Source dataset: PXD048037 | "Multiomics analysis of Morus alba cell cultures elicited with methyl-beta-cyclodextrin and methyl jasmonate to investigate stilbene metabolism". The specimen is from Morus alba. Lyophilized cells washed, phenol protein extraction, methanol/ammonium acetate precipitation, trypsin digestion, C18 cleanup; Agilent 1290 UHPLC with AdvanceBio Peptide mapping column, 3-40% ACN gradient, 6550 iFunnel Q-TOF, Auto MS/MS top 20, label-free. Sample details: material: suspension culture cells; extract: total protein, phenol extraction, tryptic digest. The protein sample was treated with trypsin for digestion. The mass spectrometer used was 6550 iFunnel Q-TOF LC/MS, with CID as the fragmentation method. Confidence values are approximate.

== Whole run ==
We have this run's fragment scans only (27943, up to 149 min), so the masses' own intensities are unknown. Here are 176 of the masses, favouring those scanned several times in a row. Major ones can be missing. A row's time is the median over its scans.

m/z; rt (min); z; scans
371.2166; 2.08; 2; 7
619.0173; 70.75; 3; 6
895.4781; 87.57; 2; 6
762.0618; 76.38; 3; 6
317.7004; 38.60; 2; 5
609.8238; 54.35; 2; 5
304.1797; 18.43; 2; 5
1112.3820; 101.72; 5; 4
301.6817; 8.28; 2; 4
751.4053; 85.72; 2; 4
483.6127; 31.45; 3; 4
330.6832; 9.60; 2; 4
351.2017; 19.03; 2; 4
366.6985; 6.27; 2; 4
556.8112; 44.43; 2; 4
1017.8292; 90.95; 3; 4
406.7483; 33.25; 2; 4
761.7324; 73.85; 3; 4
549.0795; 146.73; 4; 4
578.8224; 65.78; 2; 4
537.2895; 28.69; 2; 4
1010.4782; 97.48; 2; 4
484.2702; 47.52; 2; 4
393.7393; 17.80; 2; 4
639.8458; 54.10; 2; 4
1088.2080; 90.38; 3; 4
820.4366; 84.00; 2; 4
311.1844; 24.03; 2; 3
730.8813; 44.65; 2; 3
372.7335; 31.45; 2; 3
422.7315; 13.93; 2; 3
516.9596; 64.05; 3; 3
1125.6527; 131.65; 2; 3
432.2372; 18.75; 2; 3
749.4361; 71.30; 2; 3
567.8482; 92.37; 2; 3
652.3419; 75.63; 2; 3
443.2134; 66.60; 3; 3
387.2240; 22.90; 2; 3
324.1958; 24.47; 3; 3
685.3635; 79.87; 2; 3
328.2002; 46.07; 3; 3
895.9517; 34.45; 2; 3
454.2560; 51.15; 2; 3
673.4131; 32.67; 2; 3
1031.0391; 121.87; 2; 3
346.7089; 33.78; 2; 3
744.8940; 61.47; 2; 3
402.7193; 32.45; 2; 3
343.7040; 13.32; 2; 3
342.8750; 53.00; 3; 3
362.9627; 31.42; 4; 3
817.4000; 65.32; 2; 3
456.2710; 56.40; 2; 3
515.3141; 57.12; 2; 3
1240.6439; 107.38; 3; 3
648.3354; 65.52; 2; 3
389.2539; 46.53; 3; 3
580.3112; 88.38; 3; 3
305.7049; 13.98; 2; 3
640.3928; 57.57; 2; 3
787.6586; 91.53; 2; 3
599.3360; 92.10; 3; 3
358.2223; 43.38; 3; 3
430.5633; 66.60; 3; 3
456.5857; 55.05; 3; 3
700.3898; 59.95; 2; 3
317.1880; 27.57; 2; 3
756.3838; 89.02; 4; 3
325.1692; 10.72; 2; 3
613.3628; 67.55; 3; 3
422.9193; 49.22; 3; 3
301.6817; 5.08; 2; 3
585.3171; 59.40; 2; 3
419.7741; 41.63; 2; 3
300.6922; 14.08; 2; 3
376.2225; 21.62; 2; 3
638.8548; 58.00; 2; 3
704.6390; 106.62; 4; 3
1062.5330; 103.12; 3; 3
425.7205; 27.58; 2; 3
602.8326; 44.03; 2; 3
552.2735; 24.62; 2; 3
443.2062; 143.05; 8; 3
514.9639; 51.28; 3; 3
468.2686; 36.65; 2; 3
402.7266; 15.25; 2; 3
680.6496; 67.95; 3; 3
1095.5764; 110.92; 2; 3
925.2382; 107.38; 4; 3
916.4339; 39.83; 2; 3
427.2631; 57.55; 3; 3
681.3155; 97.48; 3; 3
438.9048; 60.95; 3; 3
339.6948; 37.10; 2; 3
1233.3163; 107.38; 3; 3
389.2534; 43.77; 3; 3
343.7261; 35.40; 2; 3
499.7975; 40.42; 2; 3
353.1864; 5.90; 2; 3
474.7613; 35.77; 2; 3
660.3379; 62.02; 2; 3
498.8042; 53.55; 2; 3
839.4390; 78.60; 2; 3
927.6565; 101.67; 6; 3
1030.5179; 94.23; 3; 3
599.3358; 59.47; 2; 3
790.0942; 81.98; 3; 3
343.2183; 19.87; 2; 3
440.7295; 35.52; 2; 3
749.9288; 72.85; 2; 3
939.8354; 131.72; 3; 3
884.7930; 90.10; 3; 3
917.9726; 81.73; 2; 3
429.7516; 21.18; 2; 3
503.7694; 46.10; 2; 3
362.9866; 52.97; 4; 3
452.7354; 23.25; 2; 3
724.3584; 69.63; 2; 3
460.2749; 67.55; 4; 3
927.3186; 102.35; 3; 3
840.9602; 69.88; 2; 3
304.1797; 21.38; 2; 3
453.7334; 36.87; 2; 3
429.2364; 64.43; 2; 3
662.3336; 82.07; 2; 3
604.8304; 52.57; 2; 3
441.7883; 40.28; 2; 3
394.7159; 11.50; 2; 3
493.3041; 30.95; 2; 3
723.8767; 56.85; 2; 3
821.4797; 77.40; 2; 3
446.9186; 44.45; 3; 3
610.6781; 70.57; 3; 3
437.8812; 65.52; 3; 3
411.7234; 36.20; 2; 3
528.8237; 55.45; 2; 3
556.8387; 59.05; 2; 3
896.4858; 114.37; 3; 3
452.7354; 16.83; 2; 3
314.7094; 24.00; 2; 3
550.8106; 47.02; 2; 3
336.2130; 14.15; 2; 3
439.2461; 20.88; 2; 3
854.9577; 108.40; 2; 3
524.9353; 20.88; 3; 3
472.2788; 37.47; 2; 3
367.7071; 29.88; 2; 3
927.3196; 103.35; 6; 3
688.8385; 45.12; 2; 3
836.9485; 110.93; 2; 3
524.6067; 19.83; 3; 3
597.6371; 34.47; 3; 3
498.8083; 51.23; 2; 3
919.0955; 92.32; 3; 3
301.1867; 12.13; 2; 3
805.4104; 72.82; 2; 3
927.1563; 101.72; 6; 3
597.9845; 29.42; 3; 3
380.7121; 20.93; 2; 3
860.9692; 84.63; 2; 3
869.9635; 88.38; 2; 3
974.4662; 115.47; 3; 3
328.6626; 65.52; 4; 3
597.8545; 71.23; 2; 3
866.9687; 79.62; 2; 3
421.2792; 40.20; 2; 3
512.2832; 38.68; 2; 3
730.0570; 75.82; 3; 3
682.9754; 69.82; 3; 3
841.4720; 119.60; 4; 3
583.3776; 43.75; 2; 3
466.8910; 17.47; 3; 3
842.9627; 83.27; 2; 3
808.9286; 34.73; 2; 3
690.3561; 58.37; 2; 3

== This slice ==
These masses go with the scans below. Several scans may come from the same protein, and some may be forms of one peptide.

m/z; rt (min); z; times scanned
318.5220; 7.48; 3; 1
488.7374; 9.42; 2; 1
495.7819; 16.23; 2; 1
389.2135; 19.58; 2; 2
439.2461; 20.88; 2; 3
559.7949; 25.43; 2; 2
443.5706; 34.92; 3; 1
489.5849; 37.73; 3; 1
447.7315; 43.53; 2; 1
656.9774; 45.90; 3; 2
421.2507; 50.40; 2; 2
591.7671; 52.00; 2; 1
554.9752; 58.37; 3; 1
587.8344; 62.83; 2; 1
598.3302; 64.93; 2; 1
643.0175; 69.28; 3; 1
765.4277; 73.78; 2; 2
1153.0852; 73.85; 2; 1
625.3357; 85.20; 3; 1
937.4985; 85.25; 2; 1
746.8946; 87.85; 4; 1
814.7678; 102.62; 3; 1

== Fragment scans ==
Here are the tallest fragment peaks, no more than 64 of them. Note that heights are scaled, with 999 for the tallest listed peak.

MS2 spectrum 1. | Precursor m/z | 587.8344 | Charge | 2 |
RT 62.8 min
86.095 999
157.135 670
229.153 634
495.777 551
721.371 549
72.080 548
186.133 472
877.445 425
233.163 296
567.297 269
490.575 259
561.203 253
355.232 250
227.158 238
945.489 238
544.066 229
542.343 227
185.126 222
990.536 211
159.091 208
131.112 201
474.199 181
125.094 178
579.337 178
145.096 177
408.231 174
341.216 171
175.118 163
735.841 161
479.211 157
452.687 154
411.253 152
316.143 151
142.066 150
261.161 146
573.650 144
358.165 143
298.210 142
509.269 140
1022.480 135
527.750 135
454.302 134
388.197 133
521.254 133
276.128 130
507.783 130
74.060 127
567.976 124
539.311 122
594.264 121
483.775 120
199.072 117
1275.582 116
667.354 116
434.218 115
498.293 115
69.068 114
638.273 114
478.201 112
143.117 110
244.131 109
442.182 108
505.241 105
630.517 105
Peptide call: AILGVSLSVC(+57.02)R (99%)
Annotated peaks: 175.118: y1, 434.218: y3, 521.254: y4, 721.371: y6, 877.445: y8, 990.536: y9, 495.777: y9^2, 185.126: b2, 298.210: b3, 355.232: b4, 454.302: b5, 157.135: a2, 244.131: int GVS, 72.080: imm V, 86.095: imm L/I

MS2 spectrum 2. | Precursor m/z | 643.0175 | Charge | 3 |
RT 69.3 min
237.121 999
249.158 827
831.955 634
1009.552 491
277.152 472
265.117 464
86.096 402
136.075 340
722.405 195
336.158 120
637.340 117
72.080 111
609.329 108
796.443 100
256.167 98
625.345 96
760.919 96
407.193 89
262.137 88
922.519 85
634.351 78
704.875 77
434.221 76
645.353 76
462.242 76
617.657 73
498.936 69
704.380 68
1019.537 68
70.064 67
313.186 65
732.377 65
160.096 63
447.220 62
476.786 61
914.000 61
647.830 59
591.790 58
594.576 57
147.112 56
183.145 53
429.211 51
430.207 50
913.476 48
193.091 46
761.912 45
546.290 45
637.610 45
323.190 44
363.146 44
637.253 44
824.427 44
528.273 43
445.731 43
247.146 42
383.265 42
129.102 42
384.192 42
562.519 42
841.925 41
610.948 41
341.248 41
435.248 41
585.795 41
Peptide call: TYAALILHDDGIPITADK (90%)
Annotated peaks: 147.112: y1, 262.137: y2, 434.221: y4, 647.830: y12^2, 704.380: y13^2, 760.919: y14^2, 796.443: y15^2, 831.955: y16^2, 913.476: y17^2, 609.329: y17^3, 265.117: b2, 336.158: b3, 407.193: b4, 585.795: b11^2, 129.102: y1-H2O, 824.427: b16-H2O^2, 237.121: a2, 637.340: precursor-NH3^3, 256.167: int AAL, 70.064: imm P, 86.096: imm L/I, 136.075: imm Y, 704.875: y13^2 iso1

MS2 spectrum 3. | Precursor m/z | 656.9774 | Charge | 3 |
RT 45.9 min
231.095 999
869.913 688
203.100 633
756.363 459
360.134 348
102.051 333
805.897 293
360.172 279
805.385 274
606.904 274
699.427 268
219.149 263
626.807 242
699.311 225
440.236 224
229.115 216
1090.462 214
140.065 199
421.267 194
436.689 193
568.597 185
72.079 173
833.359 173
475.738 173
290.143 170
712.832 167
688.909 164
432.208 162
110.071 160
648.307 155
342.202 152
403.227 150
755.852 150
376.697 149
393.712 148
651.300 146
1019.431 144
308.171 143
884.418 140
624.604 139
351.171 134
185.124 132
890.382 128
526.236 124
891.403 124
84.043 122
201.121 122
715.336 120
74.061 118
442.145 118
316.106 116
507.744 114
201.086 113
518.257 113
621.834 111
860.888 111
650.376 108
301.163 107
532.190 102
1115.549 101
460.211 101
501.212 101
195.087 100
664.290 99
Peptide call: TEEVIAHVAEGDAEDIN(+0.98)R (98%)
Annotated peaks: 290.143: y2, 403.227: y3, 518.257: y4, 833.359: y7, 890.382: y8, 1019.431: y9, 1090.462: y10, 699.311: y13^2, 755.852: y14^2, 805.385: y15^2, 869.913: y16^2, 231.095: b2, 360.134: b3, 440.236: b8^2, 436.689: y8-H2O^2, 501.212: y9-H2O^2, 860.888: y16-H2O^2, 74.061: a1, 203.100: a2, 651.300: precursor-NH3^3, 201.086: int AE, 201.121: int EV-CO, 229.115: int EV, 308.171: int AHV, 342.202: int EVI, 72.079: imm V, 84.043: imm E-H2O, 110.071: imm H

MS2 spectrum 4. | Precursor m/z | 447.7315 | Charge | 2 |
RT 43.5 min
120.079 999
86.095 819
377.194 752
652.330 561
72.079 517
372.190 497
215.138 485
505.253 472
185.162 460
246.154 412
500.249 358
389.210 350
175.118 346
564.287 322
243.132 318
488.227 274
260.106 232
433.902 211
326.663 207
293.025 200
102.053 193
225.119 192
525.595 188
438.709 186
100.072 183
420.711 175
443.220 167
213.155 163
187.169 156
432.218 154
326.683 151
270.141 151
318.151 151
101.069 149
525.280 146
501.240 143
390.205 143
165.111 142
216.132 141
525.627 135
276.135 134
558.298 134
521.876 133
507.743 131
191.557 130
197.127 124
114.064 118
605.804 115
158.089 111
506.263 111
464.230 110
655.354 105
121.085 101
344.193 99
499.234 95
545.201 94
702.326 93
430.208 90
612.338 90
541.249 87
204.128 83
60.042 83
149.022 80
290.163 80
Peptide call: ELFQMAR (99%)
Annotated peaks: 175.118: y1, 246.154: y2, 377.194: y3, 505.253: y4, 326.663: y5^2, 243.132: b2, 158.089: y1-NH3, 488.227: y4-NH3, 318.151: y5-NH3^2, 225.119: b2-H2O, 372.190: b3-H2O, 500.249: b4-H2O, 702.326: b6-H2O, 102.053: a1, 215.138: a2, 260.106: int QM, 276.135: int FQ, 86.095: imm L/I, 101.069: imm Q, 120.079: imm F

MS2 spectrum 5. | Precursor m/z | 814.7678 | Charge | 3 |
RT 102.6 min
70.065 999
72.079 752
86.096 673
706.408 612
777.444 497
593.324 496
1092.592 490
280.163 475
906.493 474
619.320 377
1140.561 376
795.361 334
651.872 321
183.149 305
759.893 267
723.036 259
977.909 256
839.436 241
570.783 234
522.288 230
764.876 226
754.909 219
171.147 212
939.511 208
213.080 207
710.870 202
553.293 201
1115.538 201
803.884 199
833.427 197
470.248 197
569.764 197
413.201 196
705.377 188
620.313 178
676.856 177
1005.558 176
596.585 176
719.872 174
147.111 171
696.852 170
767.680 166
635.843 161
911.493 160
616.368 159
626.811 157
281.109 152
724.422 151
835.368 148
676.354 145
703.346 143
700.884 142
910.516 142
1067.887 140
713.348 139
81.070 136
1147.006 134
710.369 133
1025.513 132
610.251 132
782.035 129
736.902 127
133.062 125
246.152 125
Peptide call: VVFHQLDVSDPLSVEALADFIK (99%)
Annotated peaks: 147.111: y1, 522.288: y4, 593.324: y5, 706.408: y6, 777.444: y7, 906.493: y8, 1005.558: y9, 1092.592: y10, 651.872: y12^2, 724.422: b6, 839.436: b7, 1140.561: b10, 570.783: b10^2, 619.320: b11^2, 833.427: b15^2, 710.369: b13-H2O^2, 759.893: b14-H2O^2, 171.147: a2, 413.201: int SDPL, 70.065: imm P, 72.079: imm V, 86.096: imm L/I, 710.870: b13-H2O^2 iso1

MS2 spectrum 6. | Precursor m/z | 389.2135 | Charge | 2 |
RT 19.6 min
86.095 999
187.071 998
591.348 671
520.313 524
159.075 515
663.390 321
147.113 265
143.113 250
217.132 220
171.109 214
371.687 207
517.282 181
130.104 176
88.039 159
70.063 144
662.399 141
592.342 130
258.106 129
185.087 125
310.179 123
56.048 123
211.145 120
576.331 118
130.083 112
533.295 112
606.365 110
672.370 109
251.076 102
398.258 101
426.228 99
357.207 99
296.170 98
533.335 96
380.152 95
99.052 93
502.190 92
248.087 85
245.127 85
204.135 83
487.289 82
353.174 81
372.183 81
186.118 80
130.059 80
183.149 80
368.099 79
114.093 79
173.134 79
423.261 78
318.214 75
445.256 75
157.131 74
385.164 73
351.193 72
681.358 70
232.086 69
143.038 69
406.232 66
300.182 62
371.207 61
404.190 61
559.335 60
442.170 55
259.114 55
Peptide call: DAAPLYK (90%)
Annotated peaks: 147.113: y1, 310.179: y2, 423.261: y3, 520.313: y4, 591.348: y5, 662.399: y6, 187.071: b2, 258.106: b3, 406.232: y3-NH3, 88.039: a1, 159.075: a2, 183.149: int PL-CO, 211.145: int PL, 70.063: imm P, 86.095: imm L/I

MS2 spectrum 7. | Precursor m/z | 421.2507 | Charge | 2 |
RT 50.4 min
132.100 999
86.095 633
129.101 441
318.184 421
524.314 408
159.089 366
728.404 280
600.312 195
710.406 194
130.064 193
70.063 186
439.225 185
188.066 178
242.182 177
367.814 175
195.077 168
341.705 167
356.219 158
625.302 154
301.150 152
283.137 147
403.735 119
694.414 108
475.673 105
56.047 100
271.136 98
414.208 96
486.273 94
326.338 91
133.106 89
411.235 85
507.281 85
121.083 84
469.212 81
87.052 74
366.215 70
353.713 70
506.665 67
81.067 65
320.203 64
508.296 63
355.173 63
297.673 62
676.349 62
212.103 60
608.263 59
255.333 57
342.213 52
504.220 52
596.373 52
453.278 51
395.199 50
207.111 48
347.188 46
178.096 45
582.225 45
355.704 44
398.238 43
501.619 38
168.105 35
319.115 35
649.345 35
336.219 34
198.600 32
Peptide call: LKNPAWL (99%)
Annotated peaks: 132.100: y1, 318.184: y2, 486.273: y4, 600.312: y5, 728.404: y6, 242.182: b2, 453.278: b4, 524.314: b5, 710.406: b6, 355.704: b6^2, 507.281: b5-NH3, 347.188: b6-NH3^2, 212.103: int NP, 283.137: int NPA, 355.173: int PAW, 411.235: int KNPA, 70.063: imm P, 86.095: imm L/I, 159.089: imm W

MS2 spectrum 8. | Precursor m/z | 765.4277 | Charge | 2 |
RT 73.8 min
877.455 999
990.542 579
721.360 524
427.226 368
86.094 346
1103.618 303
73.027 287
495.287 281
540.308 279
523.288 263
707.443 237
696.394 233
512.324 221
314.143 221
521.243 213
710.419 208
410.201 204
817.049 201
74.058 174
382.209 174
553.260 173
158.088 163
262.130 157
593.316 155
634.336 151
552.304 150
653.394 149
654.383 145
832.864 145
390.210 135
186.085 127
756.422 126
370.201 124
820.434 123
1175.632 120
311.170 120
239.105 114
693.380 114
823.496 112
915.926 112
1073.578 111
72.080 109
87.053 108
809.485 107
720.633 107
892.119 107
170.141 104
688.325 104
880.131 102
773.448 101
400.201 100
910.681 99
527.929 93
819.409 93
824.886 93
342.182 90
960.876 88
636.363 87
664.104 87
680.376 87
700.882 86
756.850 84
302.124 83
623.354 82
Relative to scan 1, the neutral mass is about 355.19 Da heavier. The peaks in common include scan 1's y4, y6, y8 and y9. Shifted by that mass: that scan's b2 to 540.308 (b6 here), b3 to 653.394 (b7 here), b4 to 710.419 (b8 here), b5 to 809.485 (b9 here).
Peptide call: LGANAILGVSLSVC(+57.02)R (99%)
Annotated peaks: 521.243: y4, 634.336: y5, 721.360: y6, 820.434: y7, 877.455: y8, 990.542: y9, 1103.618: y10, 680.376: y13^2, 427.226: b5, 540.308: b6, 653.394: b7, 710.419: b8, 809.485: b9, 410.201: b5-NH3, 523.288: b6-NH3, 636.363: b7-NH3, 693.380: b8-NH3, 756.422: precursor-H2O^2, 186.085: int AN, 314.143: int GANA, 72.080: imm V, 86.094: imm L/I

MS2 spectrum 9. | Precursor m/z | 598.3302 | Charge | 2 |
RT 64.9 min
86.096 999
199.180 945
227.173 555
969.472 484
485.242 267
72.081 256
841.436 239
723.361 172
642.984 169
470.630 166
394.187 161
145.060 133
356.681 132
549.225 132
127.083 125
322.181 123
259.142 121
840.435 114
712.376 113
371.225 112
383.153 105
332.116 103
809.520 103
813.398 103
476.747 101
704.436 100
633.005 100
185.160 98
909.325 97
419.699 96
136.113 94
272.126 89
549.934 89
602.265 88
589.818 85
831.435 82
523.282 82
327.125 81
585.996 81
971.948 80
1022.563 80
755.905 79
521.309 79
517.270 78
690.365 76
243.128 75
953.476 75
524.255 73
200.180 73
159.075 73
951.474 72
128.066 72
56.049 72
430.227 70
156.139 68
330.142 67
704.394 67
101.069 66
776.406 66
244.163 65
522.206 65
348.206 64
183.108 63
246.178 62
Peptide call: LIEGALNYFR (98%)
Annotated peaks: 322.181: y2, 485.242: y3, 712.376: y5, 840.435: y7, 969.472: y8, 227.173: b2, 951.474: y8-H2O, 199.180: a2, 589.818: precursor-NH3^2, 86.096: imm L/I

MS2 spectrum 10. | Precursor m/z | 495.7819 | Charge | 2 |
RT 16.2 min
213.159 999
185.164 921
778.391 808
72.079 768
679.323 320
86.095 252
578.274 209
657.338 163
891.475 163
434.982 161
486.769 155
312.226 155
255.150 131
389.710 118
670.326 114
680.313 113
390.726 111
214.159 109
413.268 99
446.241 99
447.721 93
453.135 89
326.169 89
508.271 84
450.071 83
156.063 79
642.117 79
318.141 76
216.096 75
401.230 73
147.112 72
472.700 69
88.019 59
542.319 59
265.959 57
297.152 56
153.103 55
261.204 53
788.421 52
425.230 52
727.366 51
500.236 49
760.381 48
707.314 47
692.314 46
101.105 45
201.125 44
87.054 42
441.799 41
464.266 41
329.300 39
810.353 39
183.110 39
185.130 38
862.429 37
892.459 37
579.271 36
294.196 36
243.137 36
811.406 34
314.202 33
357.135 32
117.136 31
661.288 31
Peptide call: VLVTC(+57.02)SRR (85%)
Annotated peaks: 578.274: y4, 679.323: y5, 778.391: y6, 891.475: y7, 446.241: y7^2, 213.159: b2, 312.226: b3, 413.268: b4, 401.230: y3-NH3, 760.381: y6-H2O, 185.164: a2, 486.769: precursor-H2O^2, 72.079: imm V, 86.095: imm L/I

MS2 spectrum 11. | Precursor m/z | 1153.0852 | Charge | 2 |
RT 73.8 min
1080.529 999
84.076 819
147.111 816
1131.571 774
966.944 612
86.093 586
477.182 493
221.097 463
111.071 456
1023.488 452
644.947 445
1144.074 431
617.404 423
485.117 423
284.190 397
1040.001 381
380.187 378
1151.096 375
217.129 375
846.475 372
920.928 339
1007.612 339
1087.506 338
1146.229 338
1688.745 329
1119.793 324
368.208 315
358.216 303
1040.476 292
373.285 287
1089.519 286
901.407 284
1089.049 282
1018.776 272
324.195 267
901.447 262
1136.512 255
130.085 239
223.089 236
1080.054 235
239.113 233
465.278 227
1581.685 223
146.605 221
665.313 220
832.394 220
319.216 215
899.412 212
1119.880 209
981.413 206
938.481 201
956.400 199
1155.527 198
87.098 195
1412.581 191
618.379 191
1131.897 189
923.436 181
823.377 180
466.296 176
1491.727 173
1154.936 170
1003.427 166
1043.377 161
Peptide call: not identified

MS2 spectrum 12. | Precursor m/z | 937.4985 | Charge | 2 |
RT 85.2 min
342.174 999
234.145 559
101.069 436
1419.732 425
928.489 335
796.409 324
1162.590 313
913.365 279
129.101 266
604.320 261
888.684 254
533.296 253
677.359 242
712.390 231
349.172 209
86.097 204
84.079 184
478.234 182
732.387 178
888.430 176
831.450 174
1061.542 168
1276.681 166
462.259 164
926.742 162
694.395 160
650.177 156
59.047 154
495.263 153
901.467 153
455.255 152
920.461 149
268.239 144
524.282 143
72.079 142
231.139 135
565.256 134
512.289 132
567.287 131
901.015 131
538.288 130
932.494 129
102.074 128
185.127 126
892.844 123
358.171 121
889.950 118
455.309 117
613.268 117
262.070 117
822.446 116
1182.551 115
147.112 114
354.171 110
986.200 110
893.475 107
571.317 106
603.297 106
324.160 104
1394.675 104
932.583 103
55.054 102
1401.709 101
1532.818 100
Peptide call: VNQIGSITESIQAALDSK (99%)
Annotated peaks: 147.112: y1, 234.145: y2, 349.172: y3, 462.259: y4, 533.296: y5, 604.320: y6, 732.387: y7, 932.494: y9, 1061.542: y10, 1162.590: y11, 1419.732: y14, 1532.818: y15, 342.174: b3, 455.255: b4, 512.289: b5, 712.390: b7, 129.101: y1-H2O, 1401.709: y14-H2O, 324.160: b3-H2O, 495.263: b5-NH3, 694.395: b7-H2O, 796.409: b8-NH3, 928.489: precursor-H2O^2, 185.127: int AL, 72.079: imm V, 86.097: imm L/I, 101.069: imm Q

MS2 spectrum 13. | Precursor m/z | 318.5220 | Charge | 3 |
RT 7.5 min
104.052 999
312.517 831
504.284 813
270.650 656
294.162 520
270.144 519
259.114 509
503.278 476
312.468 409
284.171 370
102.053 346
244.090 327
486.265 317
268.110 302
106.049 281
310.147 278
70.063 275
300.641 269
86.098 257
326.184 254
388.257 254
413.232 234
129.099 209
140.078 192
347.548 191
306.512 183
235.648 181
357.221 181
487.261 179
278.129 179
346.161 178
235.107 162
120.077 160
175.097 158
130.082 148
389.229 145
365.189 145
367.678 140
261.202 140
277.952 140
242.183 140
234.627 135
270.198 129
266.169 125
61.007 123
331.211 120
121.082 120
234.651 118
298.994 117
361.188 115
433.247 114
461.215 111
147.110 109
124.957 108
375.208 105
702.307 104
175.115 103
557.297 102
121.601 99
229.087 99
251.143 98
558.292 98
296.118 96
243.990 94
Peptide call: RISEAIHK (98%)
Annotated peaks: 147.110: y1, 284.171: y2, 234.651: y4^2, 357.221: b3, 486.265: b4, 557.297: b5, 234.627: b4-H2O^2, 270.144: b5-H2O^2, 312.517: precursor-H2O^3, 86.098: imm L/I, 102.053: imm E

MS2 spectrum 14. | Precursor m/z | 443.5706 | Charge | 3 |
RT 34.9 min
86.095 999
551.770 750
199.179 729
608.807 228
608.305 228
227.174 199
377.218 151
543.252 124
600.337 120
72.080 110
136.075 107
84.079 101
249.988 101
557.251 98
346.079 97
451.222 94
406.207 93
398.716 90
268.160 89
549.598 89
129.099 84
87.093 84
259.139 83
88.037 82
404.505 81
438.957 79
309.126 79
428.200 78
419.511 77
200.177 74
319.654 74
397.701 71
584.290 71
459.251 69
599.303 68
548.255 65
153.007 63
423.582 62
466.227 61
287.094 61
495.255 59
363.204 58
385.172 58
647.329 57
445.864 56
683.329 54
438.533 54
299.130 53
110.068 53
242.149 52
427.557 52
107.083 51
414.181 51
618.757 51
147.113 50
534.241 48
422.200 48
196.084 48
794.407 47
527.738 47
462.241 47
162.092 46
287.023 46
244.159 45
Peptide call: LINGHFVDAASGK (98%)
Annotated peaks: 147.113: y1, 548.255: y6, 647.329: y7, 794.407: y8, 397.701: y8^2, 466.227: y9^2, 551.770: y11^2, 608.305: y12^2, 227.174: b2, 543.252: y11-NH3^2, 599.303: y12-H2O^2, 199.179: a2, 72.080: imm V, 84.079: imm K-NH3, 86.095: imm L/I, 88.037: imm D, 110.068: imm H, 608.807: y12^2 iso1

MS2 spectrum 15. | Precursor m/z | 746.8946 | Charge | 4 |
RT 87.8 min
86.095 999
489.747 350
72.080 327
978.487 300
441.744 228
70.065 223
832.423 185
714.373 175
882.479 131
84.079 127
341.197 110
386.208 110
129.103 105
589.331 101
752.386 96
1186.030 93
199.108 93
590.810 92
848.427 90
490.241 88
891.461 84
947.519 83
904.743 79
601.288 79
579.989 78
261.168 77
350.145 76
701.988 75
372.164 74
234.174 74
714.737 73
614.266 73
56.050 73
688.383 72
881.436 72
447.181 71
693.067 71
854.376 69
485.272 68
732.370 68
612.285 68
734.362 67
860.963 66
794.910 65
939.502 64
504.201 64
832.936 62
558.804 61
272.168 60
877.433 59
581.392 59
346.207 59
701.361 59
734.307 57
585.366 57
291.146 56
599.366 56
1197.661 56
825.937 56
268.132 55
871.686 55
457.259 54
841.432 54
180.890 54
Peptide call: not identified

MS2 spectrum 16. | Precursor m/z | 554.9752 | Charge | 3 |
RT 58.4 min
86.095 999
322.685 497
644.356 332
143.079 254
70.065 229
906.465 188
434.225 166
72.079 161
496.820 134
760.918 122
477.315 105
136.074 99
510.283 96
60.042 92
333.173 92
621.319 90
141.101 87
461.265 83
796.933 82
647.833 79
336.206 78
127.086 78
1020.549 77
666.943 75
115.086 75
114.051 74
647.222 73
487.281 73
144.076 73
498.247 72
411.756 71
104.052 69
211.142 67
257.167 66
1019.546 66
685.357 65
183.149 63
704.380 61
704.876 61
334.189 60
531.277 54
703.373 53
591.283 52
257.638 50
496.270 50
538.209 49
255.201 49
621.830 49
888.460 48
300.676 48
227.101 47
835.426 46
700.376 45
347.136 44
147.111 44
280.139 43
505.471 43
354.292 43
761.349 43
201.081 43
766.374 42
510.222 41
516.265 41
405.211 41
Against scan 2, this peptide measures about 264.13 Da lighter. Recurring here: that scan's y1, y4, y12^2, y13^2 and y14^2.
Peptide call: AALILHDDGIPITADK (99%)
Annotated peaks: 147.111: y1, 333.173: y3, 434.225: y4, 644.356: y6, 322.685: y6^2, 591.283: y11^2, 647.833: y12^2, 704.380: y13^2, 760.918: y14^2, 906.465: b9, 1019.546: b10, 510.283: b10^2, 888.460: b9-H2O, 115.086: a2, 183.149: int IP-CO, 211.142: int IP, 477.315: int LILH, 70.065: imm P, 86.095: imm L/I, 704.876: y13^2 iso1, 1020.549: b10 iso1

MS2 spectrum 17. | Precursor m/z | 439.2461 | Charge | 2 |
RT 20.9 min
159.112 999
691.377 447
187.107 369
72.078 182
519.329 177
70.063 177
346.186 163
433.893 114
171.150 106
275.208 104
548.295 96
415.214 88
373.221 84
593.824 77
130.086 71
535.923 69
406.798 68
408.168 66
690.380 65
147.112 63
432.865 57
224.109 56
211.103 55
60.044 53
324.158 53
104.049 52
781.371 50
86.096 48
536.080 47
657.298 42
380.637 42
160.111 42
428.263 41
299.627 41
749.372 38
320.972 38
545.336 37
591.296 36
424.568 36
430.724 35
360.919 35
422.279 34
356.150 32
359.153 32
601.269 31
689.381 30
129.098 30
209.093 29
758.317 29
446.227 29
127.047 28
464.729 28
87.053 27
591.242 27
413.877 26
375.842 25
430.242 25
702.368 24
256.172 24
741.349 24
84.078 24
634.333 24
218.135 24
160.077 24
Peptide call: SVGDPFKK (90%)
Annotated peaks: 147.112: y1, 275.208: y2, 422.279: y3, 519.329: y4, 691.377: y6, 346.186: y6^2, 187.107: b2, 359.153: b4, 130.086: y1-NH3, 60.044: a1, 159.112: a2, 430.242: precursor-H2O^2, 430.724: precursor-NH3^2, 373.221: int PFK, 70.063: imm P, 72.078: imm V

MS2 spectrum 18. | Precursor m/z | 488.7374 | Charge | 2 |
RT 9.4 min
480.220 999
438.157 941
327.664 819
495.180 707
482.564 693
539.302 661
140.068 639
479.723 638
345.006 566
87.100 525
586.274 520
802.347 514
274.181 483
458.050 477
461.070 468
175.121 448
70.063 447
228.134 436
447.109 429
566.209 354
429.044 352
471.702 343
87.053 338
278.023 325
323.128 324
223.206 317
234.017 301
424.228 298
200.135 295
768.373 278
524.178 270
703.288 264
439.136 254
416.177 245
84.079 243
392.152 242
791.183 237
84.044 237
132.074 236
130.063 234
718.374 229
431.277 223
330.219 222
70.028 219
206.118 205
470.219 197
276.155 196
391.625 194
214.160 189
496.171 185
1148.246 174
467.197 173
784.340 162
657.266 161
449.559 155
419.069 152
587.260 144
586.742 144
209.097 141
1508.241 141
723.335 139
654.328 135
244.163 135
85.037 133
Peptide call: (-17.03)-QPNDGAHVR (90%)
Annotated peaks: 175.121: y1, 274.181: y2, 539.302: y5, 654.328: y6, 327.664: y6^2, 768.373: y7, 323.128: b3, 438.157: b4, 495.180: b5, 566.209: b6, 703.288: b7, 802.347: b8, 784.340: b8-H2O, 84.044: a1, 479.723: precursor-H2O^2, 480.220: precursor-NH3^2, 70.063: imm P

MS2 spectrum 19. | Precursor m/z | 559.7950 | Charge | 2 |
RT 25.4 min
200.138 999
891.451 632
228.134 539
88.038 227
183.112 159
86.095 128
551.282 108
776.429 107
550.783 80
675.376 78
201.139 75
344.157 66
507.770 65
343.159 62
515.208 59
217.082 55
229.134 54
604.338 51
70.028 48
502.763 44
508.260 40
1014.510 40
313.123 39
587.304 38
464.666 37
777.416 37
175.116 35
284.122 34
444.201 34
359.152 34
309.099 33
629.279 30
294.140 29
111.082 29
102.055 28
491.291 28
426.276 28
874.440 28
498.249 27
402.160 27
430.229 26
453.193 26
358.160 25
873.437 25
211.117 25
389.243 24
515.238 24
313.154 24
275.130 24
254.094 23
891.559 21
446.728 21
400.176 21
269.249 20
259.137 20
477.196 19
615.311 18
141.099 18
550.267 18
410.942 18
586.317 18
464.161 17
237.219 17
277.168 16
Peptide call: NIDTANTLTR (99%)
Annotated peaks: 175.116: y1, 389.243: y3, 604.338: y5, 675.376: y6, 776.429: y7, 891.451: y8, 502.763: y9^2, 228.134: b2, 343.159: b3, 444.201: b4, 515.238: b5, 629.279: b6, 259.137: y2-NH3, 586.317: y5-H2O, 587.304: y5-NH3, 873.437: y8-H2O, 874.440: y8-NH3, 200.138: a2, 550.783: precursor-H2O^2, 551.282: precursor-NH3^2, 402.160: int DTAN, 86.095: imm L/I, 88.038: imm D

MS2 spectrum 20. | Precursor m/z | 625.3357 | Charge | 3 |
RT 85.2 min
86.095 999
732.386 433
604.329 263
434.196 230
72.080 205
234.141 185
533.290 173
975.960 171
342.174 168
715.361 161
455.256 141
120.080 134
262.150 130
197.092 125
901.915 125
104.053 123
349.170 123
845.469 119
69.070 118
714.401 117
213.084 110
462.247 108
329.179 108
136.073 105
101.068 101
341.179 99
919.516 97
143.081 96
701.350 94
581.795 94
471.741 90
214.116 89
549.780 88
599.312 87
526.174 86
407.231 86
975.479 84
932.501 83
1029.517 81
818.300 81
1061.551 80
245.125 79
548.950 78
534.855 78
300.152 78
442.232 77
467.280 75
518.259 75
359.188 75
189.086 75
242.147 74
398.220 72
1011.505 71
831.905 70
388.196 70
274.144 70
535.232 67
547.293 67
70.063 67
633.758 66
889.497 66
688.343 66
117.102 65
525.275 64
Same neutral mass as scan 12, at another charge and at about the same time. The peaks in common include scan 12's y2, y3, y4, y5, y6, y7, y9 and y10.
Peptide call: VNQIGSITESIQAALDSK (99%)
Annotated peaks: 234.141: y2, 349.170: y3, 462.247: y4, 533.290: y5, 604.329: y6, 732.386: y7, 845.469: y8, 932.501: y9, 1061.551: y10, 581.795: y11^2, 214.116: b2, 342.174: b3, 455.256: b4, 599.312: b6, 1029.517: b10, 715.361: y7-NH3, 197.092: b2-NH3, 1011.505: b10-H2O, 143.081: int AA, 242.147: int QI, 300.152: int ALD, 329.179: int SIQ, 72.080: imm V, 86.095: imm L/I

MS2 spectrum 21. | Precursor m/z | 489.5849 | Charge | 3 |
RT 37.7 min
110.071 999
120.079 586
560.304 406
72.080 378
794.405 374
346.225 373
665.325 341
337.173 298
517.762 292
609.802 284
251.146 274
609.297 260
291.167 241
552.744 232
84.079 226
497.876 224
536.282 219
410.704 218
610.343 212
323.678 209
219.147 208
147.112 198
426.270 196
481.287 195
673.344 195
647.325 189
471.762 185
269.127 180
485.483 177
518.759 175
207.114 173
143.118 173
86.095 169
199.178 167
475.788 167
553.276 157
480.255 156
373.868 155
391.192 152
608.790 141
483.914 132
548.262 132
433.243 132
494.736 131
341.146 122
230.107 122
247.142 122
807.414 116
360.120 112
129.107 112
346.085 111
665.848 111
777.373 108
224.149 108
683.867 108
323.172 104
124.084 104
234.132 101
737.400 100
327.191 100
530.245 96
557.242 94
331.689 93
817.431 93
Compared with scan 14, this peptide measures about 138.04 Da heavier. Shared peaks include scan 14's y1, y6, y7 and y8.
Peptide call: HLIN(+0.98)GHFVDAASGK (95%)
Annotated peaks: 147.112: y1, 291.167: y3, 433.243: y5, 548.262: y6, 647.325: y7, 794.405: y8, 608.790: y12^2, 251.146: b2, 536.282: b5, 673.344: b6, 337.173: b6^2, 410.704: b7^2, 517.762: b9^2, 553.276: b10^2, 777.373: y8-NH3, 346.225: b3-H2O, 483.914: precursor-NH3^3, 219.147: int FV-CO, 247.142: int FV, 72.080: imm V, 84.079: imm K-NH3, 86.095: imm L/I, 110.071: imm H, 120.079: imm F

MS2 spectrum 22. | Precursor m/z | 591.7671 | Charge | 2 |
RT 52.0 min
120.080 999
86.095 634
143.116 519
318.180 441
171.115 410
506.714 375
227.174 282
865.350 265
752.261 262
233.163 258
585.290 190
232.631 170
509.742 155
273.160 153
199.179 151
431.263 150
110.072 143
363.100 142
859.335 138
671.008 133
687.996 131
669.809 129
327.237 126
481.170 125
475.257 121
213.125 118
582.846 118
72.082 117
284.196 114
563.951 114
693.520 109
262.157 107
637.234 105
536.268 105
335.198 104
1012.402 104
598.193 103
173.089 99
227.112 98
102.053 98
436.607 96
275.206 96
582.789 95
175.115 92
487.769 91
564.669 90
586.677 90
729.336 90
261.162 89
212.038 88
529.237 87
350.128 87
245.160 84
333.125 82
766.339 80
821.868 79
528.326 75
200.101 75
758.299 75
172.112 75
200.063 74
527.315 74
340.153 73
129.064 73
Peptide call: GLFIDSC(+57.02)YAH (98%)
Annotated peaks: 227.112: y2, 637.234: y5, 752.261: y6, 865.350: y7, 1012.402: y8, 506.714: y8^2, 171.115: b2, 318.180: b3, 431.263: b4, 143.116: a2, 86.095: imm L/I, 110.072: imm H, 120.080: imm F

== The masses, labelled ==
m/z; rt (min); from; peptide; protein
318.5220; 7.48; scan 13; RISEAIHK; phosphopyruvate hydratase (W9SEQ1)
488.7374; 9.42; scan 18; (-17.03)-QPNDGAHVR; phosphopyruvate hydratase (W9SEQ1)
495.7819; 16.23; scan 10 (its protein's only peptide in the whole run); VLVTC(+57.02)SRR; Brix domain-containing protein (W9R8V2) (rests on one peptide)
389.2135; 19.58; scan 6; DAAPLYK; Glutathione peroxidase (W9RT74)
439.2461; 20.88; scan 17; SVGDPFKK; aldehyde dehydrogenase (NAD(+)) (W9RMT5)
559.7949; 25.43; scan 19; NIDTANTLTR; aldehyde dehydrogenase (NAD(+)) (W9RMT5)
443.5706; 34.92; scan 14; LINGHFVDAASGK; aldehyde dehydrogenase (NAD(+)) (W9RMT5)
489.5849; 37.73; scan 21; HLIN(+0.98)GHFVDAASGK; aldehyde dehydrogenase (NAD(+)) (W9RMT5)
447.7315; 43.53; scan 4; ELFQMAR; 26S protease regulatory subunit 7 (W9R261)
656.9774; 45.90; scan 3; TEEVIAHVAEGDAEDIN(+0.98)R; aldehyde dehydrogenase (NAD(+)) (W9RMT5)
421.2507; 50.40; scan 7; LKNPAWL; aldehyde dehydrogenase (NAD(+)) (W9RMT5)
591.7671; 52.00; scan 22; GLFIDSC(+57.02)YAH; Pectin acetylesterase (W9SIN9)
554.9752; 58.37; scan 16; AALILHDDGIPITADK; 60S acidic ribosomal protein P1-1 (W9RA28)
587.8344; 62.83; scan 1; AILGVSLSVC(+57.02)R; phosphopyruvate hydratase (W9SEQ1)
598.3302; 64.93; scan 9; LIEGALNYFR; Dynamin-related protein 1E (W9RDK7)
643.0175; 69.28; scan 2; TYAALILHDDGIPITADK; 60S acidic ribosomal protein P1-1 (W9RA28)
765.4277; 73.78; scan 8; LGANAILGVSLSVC(+57.02)R; phosphopyruvate hydratase (W9SEQ1)
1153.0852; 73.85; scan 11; unassigned; -
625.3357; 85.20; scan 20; VNQIGSITESIQAALDSK; phosphopyruvate hydratase (W9SEQ1)
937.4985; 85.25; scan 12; VNQIGSITESIQAALDSK; phosphopyruvate hydratase (W9SEQ1)
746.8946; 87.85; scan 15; unassigned; -
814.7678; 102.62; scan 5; VVFHQLDVSDPLSVEALADFIK; Short-chain dehydrogenase/reductase 2 (W9QUP3)

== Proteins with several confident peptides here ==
- Scans 1, 8, 12, 13, 18 and 20: 5 peptides of phosphopyruvate hydratase (L484_004312, W9SEQ1, Morus notabilis). These scans cover residues 167-181, 326-334, 390-397 and 416-433 of its 538 residues.
- Scans 2 and 16: 2 peptides of 60S acidic ribosomal protein P1-1 (L484_003256, W9RA28, Morus notabilis). These scans cover residues 9-26 of its 111 residues.
- Scans 3, 7, 14, 17, 19 and 21: 6 peptides of aldehyde dehydrogenase (NAD(+)) (L484_014994, W9RMT5, Morus notabilis). These scans cover residues 68-81, 90-107, 375-382, 480-489 and 540-546 of its 546 residues.